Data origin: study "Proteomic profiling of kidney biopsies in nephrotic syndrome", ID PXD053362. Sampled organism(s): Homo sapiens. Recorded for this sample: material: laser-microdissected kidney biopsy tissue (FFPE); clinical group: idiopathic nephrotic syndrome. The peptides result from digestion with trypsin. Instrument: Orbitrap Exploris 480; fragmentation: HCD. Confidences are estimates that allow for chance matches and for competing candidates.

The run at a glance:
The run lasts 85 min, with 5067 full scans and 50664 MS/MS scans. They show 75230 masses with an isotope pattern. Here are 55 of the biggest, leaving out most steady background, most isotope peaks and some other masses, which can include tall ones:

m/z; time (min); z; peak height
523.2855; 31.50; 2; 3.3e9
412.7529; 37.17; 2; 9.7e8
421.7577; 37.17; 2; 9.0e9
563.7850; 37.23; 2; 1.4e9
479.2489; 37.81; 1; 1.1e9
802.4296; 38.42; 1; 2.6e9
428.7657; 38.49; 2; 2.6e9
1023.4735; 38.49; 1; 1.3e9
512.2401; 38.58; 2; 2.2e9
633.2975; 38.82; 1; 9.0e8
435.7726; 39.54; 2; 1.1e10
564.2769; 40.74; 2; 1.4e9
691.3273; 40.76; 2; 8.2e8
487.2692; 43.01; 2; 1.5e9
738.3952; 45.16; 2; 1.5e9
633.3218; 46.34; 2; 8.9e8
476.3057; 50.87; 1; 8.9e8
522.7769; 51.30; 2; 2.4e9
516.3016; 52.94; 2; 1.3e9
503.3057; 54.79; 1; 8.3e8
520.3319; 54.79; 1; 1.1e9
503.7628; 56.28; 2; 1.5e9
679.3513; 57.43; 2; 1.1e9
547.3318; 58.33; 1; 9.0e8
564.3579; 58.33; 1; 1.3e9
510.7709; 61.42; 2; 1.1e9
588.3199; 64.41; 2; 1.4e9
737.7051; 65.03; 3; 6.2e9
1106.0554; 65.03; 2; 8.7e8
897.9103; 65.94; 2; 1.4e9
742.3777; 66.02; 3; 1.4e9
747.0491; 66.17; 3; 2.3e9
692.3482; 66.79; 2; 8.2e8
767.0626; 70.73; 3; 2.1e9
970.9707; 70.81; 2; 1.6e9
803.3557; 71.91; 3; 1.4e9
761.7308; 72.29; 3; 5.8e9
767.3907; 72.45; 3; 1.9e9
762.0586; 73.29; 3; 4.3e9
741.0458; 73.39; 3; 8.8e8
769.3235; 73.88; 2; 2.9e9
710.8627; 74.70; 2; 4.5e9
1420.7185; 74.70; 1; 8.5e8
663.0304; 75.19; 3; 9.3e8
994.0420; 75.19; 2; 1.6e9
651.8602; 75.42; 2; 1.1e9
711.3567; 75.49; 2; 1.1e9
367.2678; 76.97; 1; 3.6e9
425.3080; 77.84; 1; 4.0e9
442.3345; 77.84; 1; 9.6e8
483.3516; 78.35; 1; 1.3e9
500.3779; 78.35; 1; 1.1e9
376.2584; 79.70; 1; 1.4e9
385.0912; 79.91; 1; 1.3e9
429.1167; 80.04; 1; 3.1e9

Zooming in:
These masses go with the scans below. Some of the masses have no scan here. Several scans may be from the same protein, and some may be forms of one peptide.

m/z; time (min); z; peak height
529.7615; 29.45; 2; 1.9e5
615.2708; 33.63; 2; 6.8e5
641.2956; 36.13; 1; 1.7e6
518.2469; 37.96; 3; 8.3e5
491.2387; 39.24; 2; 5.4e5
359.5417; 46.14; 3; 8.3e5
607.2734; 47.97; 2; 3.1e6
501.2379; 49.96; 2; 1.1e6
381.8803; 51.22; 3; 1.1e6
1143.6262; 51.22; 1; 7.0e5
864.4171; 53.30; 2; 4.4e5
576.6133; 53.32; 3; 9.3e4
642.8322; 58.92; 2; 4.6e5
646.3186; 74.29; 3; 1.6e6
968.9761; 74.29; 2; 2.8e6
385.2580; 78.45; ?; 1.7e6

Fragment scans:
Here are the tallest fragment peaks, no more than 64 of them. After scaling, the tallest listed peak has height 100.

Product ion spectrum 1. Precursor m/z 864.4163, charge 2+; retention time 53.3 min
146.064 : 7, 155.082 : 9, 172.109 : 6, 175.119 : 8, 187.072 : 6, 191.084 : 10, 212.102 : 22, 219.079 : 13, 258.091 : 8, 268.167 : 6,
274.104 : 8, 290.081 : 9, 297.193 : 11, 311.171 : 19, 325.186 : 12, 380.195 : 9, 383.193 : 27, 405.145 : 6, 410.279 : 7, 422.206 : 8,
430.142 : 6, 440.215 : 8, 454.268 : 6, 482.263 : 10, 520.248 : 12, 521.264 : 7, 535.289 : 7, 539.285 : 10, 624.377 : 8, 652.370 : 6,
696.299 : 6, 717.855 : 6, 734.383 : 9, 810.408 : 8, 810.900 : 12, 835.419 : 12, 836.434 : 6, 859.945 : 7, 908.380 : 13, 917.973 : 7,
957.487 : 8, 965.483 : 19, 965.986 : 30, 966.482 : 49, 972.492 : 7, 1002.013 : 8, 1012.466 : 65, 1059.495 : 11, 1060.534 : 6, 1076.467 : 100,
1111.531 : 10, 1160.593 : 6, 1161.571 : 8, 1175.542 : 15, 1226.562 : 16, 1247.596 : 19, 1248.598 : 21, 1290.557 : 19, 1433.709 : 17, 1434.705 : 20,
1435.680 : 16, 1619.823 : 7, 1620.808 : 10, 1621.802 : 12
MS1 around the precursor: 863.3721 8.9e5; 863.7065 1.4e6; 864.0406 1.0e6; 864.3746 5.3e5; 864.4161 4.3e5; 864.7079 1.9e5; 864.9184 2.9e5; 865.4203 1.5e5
Hits: {"IGPGIDVPAPDM[Oxidation]STGER": "98%"}
Ion assignments: 175.119 y(1), 696.299 y(6), 908.380 y(8), 1076.467 y(10), 1175.542 y(11), 1290.557 y(12), 268.167 b(3), 325.186 b(4), 652.370 b(7), 1012.466 y(10)-CH4SO, 1226.562 y(12)-CH4SO, 535.289 b(6)-H2O, 1161.571 b(12)-H2O, 1248.598 b(13)-H2O, 297.193 a(4), 624.377 a(7), 212.102 int(GPG), 383.193 int(PGID), 482.263 int(PGIDV)

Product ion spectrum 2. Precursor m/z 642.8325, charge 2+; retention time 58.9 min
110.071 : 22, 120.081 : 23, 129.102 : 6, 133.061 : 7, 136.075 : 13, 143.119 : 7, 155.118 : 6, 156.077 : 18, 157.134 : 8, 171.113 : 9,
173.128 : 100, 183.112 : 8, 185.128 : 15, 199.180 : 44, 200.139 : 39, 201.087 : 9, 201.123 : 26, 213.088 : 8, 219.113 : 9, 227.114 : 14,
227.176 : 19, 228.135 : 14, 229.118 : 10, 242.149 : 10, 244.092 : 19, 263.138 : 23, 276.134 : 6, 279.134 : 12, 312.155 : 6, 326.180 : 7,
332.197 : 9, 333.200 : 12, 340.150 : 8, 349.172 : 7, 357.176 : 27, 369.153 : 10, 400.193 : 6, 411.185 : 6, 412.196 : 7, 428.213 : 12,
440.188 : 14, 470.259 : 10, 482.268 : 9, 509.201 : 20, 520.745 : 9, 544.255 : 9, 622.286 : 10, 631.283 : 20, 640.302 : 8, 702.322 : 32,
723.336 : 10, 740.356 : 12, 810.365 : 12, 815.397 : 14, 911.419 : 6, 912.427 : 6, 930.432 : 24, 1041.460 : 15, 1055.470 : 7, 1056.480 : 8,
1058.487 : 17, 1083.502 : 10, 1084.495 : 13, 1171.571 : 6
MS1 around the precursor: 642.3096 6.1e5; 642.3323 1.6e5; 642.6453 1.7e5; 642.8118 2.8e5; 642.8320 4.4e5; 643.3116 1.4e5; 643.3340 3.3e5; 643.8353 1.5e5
Hits: {"ILQDIASGSHPF": "99%"}
Ion assignments: 263.138 y(2), 400.193 y(3), 544.255 y(5), 631.283 y(6), 702.322 y(7), 815.397 y(8), 930.432 y(9), 1058.487 y(10), 1171.571 y(11), 227.176 b(2), 470.259 b(4), 912.427 y(9)-H2O, 1041.460 y(10)-NH3, 520.745 y(10)-H2O 2+, 199.180 a(2), 357.176 int(LQD), 369.153 int(SGSH), 428.213 int(QDIA), 110.071 imm(H), 120.081 imm(F)

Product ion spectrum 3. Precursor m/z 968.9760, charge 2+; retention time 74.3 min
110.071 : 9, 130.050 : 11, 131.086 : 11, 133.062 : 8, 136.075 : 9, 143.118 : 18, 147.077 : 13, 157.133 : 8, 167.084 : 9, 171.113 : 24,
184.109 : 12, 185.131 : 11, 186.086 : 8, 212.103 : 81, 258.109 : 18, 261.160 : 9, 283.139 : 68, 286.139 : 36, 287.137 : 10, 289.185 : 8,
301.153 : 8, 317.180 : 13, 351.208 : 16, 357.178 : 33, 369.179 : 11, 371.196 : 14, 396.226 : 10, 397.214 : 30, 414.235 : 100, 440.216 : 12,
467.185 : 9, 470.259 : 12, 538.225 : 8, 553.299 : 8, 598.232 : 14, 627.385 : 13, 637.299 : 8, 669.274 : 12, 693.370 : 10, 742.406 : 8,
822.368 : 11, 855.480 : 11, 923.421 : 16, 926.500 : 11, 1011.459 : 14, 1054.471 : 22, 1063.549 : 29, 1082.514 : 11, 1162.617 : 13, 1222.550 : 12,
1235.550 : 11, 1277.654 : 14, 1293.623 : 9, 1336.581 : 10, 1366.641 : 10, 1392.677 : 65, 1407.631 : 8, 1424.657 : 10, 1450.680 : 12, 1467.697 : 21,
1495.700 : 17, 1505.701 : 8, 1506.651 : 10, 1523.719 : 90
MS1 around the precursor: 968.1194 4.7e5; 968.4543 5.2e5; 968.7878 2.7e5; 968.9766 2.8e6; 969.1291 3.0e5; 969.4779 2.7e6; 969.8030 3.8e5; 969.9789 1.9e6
Hits: {"VADALTNAVAHVDDMPNAL": "99%"}
Ion assignments: 317.180 y(3), 414.235 y(4), 1011.459 y(9), 1082.514 y(10), 1366.641 y(13), 1467.697 y(14), 171.113 b(2), 286.139 b(3), 357.178 b(4), 470.259 b(5), 926.500 b(10), 1063.549 b(11), 1162.617 b(12), 1277.654 b(13), 1392.677 b(14), 1523.719 b(15), 396.226 y(4)-H2O, 397.214 y(4)-NH3, 1235.550 y(12)-NH3, 1450.680 y(14)-NH3, 553.299 b(6)-H2O, 1505.701 b(15)-H2O, 143.118 a(2), 184.109 int(PN-CO), 186.086 int(NA), 212.103 int(PN), 258.109 int(ADA), 283.139 int(PNA), 287.137 int(TNA), 371.196 int(ADAL), 110.071 imm(H)

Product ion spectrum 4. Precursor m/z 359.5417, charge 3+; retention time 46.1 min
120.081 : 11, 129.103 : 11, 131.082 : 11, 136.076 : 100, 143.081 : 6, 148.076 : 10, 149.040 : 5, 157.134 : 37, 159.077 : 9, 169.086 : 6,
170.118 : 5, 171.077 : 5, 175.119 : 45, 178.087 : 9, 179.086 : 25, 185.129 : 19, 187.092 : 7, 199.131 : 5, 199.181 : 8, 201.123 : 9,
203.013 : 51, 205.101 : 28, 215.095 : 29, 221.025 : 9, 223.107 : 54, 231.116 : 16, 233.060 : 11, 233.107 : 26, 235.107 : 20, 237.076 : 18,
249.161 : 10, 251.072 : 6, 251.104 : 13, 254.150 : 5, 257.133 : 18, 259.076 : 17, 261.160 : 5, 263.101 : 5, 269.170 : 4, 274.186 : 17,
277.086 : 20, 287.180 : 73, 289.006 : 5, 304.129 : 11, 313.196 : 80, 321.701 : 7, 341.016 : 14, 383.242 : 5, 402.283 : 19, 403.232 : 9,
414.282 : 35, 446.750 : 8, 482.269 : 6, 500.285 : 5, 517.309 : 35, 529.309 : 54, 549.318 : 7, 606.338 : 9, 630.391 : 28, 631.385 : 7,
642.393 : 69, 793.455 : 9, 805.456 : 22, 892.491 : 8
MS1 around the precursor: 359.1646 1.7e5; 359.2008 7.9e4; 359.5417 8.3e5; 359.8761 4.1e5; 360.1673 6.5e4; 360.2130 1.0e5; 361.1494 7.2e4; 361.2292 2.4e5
Hits: not identified

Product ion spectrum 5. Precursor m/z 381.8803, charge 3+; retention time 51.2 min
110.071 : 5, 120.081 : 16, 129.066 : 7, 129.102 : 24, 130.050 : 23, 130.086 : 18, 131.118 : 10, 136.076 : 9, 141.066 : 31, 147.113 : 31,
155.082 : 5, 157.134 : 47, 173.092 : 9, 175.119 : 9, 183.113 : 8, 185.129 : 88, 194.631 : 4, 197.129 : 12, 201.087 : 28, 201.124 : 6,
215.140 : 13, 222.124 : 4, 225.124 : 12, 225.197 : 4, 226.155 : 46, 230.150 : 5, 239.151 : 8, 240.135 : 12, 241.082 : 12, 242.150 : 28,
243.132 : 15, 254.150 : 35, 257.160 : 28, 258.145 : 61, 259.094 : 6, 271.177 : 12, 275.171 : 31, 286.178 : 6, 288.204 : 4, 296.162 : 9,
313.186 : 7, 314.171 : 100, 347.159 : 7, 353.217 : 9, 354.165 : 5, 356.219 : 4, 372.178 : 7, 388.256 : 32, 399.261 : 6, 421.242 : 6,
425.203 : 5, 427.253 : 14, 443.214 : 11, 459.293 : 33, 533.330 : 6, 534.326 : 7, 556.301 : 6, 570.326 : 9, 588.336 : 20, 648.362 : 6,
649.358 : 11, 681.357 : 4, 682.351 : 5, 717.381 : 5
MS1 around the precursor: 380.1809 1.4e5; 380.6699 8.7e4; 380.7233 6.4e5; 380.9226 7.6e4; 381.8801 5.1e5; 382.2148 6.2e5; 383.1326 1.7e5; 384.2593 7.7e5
Hits: {"LAELEEALQK": "99%"}
Ion assignments: 147.113 y(1), 275.171 y(2), 388.256 y(3), 194.631 y(3) 2+, 459.293 y(4), 230.150 y(4) 2+, 588.336 y(5), 717.381 y(6), 185.129 b(2), 314.171 b(3), 427.253 b(4), 556.301 b(5), 129.102 y(1)-H2O, 130.086 y(1)-NH3, 257.160 y(2)-H2O, 258.145 y(2)-NH3, 570.326 y(5)-H2O, 296.162 b(3)-H2O, 157.134 a(2), 286.178 a(3), 399.261 a(4), 173.092 int(AE-CO), 201.087 int(AE), 215.140 int(EL-CO), 225.124 int(EL-H2O), 241.082 int(EE-H2O), 242.150 int(LQ), 243.132 int(EL), 259.094 int(EE), 313.186 int(ALQ), 354.165 int(ELE-H2O), 372.178 int(ELE), 443.214 int(AELE)

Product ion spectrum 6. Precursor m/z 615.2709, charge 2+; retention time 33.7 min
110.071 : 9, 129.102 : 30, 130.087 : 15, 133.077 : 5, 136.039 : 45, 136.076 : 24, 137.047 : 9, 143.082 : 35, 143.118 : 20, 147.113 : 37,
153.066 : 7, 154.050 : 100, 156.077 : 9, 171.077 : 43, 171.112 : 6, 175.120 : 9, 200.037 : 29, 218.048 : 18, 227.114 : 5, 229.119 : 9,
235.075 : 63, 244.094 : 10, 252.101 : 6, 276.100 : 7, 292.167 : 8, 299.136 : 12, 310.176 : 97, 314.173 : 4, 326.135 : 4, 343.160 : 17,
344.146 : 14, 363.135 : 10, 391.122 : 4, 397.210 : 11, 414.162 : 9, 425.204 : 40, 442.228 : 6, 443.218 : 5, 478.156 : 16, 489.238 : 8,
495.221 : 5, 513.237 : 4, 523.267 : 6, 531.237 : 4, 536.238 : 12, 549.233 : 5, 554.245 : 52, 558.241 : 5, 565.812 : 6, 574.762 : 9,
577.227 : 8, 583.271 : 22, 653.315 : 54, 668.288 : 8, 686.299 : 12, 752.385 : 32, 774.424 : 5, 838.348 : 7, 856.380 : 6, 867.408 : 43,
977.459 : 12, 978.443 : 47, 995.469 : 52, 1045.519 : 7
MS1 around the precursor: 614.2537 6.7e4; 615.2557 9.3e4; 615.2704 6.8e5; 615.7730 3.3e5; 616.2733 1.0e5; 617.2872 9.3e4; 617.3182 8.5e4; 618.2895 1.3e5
Hits: {"SM[Oxidation]QDVVEDYK": "99%"}
Ion assignments: 147.113 y(1), 310.176 y(2), 425.204 y(3), 554.245 y(4), 653.315 y(5), 752.385 y(6), 867.408 y(7), 995.469 y(8), 235.075 b(2), 363.135 b(3), 478.156 b(4), 577.227 b(5), 129.102 y(1)-H2O, 130.087 y(1)-NH3, 292.167 y(2)-H2O, 536.238 y(4)-H2O, 977.459 y(8)-H2O, 978.443 y(8)-NH3, 489.238 y(8)-H2O 2+, 171.077 b(2)-CH4SO, 299.136 b(3)-CH4SO, 414.162 b(4)-CH4SO, 549.233 a(5), 583.271 p-CH4SO 2+, 229.119 int(VE), 244.094 int(QD), 276.100 int(M[Oxidation]Q), 314.173 int(DVV), 326.135 int(VED-H2O), 343.160 int(QDV), 344.146 int(VED), 442.228 int(QDVV), 136.076 imm(Y)

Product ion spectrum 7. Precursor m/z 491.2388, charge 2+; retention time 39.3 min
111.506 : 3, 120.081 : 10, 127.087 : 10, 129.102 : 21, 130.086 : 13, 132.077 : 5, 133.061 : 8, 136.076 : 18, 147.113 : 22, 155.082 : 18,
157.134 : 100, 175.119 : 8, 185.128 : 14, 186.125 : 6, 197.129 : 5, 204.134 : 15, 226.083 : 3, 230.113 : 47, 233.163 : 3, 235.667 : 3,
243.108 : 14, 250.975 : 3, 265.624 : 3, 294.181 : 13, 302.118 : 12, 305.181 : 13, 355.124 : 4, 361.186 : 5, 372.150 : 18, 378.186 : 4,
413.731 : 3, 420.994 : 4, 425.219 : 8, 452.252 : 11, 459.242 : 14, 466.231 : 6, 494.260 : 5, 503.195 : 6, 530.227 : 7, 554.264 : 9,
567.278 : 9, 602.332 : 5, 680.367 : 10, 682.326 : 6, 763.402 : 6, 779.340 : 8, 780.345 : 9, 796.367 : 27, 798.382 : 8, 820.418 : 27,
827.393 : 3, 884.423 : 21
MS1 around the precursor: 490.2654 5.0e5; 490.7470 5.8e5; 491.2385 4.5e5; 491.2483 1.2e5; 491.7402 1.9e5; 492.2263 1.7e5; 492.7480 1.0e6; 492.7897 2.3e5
Hits: {"PGM[Oxidation]LDFTGK": "99%"}
Ion assignments: 147.113 y(1), 204.134 y(2), 305.181 y(3), 452.252 y(4), 567.278 y(5), 680.367 y(6), 827.393 y(7), 884.423 y(8), 155.082 b(2), 302.118 b(3), 530.227 b(5), 129.102 y(1)-H2O, 130.086 y(1)-NH3, 186.125 y(2)-H2O, 763.402 y(7)-CH4SO, 820.418 y(8)-CH4SO, 466.231 b(5)-CH4SO, 127.087 a(2), 459.242 p-CH4SO 2+, 120.081 imm(F)

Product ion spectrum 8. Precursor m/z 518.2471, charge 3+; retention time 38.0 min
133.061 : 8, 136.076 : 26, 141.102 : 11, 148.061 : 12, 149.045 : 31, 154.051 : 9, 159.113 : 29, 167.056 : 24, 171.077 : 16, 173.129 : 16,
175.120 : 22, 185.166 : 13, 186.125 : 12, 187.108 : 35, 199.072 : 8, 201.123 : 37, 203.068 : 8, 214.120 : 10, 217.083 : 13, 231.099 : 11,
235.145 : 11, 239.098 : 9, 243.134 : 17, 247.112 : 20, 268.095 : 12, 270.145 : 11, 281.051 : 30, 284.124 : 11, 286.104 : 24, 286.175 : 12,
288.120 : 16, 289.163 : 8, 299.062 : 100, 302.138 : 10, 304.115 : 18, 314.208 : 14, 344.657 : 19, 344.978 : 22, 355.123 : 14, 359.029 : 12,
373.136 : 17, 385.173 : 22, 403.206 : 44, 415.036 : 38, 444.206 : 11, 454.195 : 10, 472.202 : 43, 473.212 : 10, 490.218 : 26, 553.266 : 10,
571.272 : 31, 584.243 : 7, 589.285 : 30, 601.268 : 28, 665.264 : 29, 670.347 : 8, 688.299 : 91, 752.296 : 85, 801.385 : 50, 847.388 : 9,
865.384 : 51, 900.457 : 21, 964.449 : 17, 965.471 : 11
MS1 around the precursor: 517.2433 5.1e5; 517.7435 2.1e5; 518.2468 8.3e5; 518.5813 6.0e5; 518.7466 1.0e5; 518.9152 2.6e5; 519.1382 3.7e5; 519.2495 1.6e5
Hits: {"VSDTSVVLSM[Oxidation]DNNR": "99%"}
Ion assignments: 175.120 y(1), 289.163 y(2), 403.206 y(3), 665.264 y(5), 752.296 y(6), 865.384 y(7), 964.449 y(8), 187.108 b(2), 302.138 b(3), 490.218 b(5), 589.285 b(6), 601.268 y(5)-CH4SO, 688.299 y(6)-CH4SO, 801.385 y(7)-CH4SO, 847.388 y(7)-H2O, 900.457 y(8)-CH4SO, 284.124 b(3)-H2O, 385.173 b(4)-H2O, 472.202 b(5)-H2O, 571.272 b(6)-H2O, 670.347 b(7)-H2O, 159.113 a(2), 286.104 int(SDT-H2O), 286.175 int(SVV), 304.115 int(SDT)

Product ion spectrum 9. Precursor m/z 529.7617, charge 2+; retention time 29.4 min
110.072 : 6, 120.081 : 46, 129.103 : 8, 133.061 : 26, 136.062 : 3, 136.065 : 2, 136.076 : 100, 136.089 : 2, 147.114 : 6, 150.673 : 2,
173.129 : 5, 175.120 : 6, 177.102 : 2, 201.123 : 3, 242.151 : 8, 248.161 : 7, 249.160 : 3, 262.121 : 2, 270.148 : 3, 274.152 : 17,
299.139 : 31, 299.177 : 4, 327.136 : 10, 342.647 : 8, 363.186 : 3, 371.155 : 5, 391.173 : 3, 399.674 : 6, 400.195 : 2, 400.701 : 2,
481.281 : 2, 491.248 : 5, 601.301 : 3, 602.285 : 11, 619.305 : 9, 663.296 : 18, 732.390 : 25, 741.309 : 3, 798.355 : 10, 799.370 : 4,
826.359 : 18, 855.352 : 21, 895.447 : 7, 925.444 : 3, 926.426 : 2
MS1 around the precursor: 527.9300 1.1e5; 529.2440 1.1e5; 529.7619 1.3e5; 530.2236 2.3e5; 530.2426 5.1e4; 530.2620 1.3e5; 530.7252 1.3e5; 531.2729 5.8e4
Hits: {"YYIQQDTK": "99%"}
Ion assignments: 147.114 y(1), 248.161 y(2), 363.186 y(3), 491.248 y(4), 619.305 y(5), 732.390 y(6), 895.447 y(7), 327.136 b(2), 129.103 y(1)-H2O, 601.301 y(5)-H2O, 602.285 y(5)-NH3, 299.139 a(2), 242.151 int(IQ), 136.076 imm(Y)

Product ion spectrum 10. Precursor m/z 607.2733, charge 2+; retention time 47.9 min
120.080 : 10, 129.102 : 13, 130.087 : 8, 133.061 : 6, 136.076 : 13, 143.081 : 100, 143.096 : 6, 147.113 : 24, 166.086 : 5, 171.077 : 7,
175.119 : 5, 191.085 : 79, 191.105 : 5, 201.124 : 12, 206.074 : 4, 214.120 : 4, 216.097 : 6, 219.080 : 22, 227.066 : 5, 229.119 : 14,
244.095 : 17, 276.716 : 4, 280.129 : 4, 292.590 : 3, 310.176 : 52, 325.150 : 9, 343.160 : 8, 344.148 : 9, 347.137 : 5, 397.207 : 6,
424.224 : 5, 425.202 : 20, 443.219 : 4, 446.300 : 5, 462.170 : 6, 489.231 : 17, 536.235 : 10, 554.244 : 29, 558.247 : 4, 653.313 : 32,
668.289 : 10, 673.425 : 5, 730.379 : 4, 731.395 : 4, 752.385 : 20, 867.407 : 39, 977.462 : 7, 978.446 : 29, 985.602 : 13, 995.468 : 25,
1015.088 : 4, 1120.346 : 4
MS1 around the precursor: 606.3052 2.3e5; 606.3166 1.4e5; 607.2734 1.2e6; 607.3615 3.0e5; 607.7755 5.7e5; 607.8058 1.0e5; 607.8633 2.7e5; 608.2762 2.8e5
Compared with scan 6, this peptide measures about 16.00 Da lighter. Shared peaks include that scan's y(1), y(2), y(3), y(4), y(5), y(6), y(7) and y(8). Shifted by that mass: that scan's b(2) to 219.080, b(3) to 347.137.
Hits: {"SMQDVVEDYK": "99%"}
Ion assignments: 147.113 y(1), 310.176 y(2), 425.202 y(3), 554.244 y(4), 653.313 y(5), 752.385 y(6), 867.407 y(7), 995.468 y(8), 219.080 b(2), 347.137 b(3), 129.102 y(1)-H2O, 130.087 y(1)-NH3, 536.235 y(4)-H2O, 977.462 y(8)-H2O, 978.446 y(8)-NH3, 489.231 y(8)-H2O 2+, 191.085 a(2), 201.124 int(VE-CO), 216.097 int(QD-CO), 229.119 int(VE), 244.095 int(QD), 343.160 int(QDV), 344.148 int(VED), 136.076 imm(Y)

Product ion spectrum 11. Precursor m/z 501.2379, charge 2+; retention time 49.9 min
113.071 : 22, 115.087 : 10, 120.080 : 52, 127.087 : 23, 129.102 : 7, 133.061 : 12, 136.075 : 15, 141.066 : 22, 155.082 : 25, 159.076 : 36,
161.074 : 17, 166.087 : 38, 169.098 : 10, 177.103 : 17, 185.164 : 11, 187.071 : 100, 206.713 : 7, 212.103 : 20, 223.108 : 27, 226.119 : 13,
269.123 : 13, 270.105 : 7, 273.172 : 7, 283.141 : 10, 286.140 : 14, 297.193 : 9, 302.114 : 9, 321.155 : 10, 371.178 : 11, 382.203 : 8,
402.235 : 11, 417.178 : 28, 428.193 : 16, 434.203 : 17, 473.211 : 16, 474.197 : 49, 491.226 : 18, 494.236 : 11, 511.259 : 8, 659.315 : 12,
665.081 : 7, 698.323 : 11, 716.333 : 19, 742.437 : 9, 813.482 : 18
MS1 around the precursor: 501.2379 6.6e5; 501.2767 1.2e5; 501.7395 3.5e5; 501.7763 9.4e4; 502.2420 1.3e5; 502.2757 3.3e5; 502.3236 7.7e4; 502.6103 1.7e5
Hits: {"GEVGPAGPNGF": "99%"}
Ion assignments: 166.087 y(1), 223.108 y(2), 434.203 y(4), 491.226 y(5), 659.315 y(7), 716.333 y(8), 187.071 b(2), 286.140 b(3), 417.178 y(4)-NH3, 474.197 y(5)-NH3, 159.076 a(2), 127.087 int(GP-CO), 155.082 int(GP), 169.098 int(PA), 212.103 int(PN), 226.119 int(GPA), 269.123 int(GPN), 283.141 int(GPAG), 494.236 int(PAGPNG), 120.080 imm(F)

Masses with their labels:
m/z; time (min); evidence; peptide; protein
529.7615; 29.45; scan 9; YYIQQDTK; ANXA2 (or a close relative)
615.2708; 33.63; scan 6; SM[Oxidation]QDVVEDYK; KRT77 (or a close relative), a contaminant
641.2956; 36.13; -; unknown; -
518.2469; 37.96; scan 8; VSDTSVVLSM[Oxidation]DNNR; KRT5 (or a close relative), a contaminant
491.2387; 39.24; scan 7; PGM[Oxidation]LDFTGK; DBI
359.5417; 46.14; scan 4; unknown; -
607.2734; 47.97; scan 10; SMQDVVEDYK; KRT77 (or a close relative), a contaminant
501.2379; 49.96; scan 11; GEVGPAGPNGF; COL1A2
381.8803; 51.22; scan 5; LAELEEALQK; KRT5 (or a close relative), a contaminant
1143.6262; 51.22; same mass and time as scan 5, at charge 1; LAELEEALQK; KRT5 (or a close relative), a contaminant
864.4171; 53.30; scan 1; IGPGIDVPAPDM[Oxidation]STGER; GLUD1
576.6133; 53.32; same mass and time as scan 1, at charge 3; IGPGIDVPAPDM[Oxidation]STGER; GLUD1
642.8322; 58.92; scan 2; ILQDIASGSHPF; NDUFS1
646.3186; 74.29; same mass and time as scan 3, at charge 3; VADALTNAVAHVDDMPNAL; HBA1 (or a close relative)
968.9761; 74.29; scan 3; VADALTNAVAHVDDMPNAL; HBA1 (or a close relative)
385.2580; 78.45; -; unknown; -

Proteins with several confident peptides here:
- Scans 5 and 8: 2 peptides of Keratin, type II cytoskeletal 5 (KRT5, P13647), a common contaminant. These scans cover residues 318-331 and 432-441 of its 590 residues. 1 of the peptides could also come from a close relative.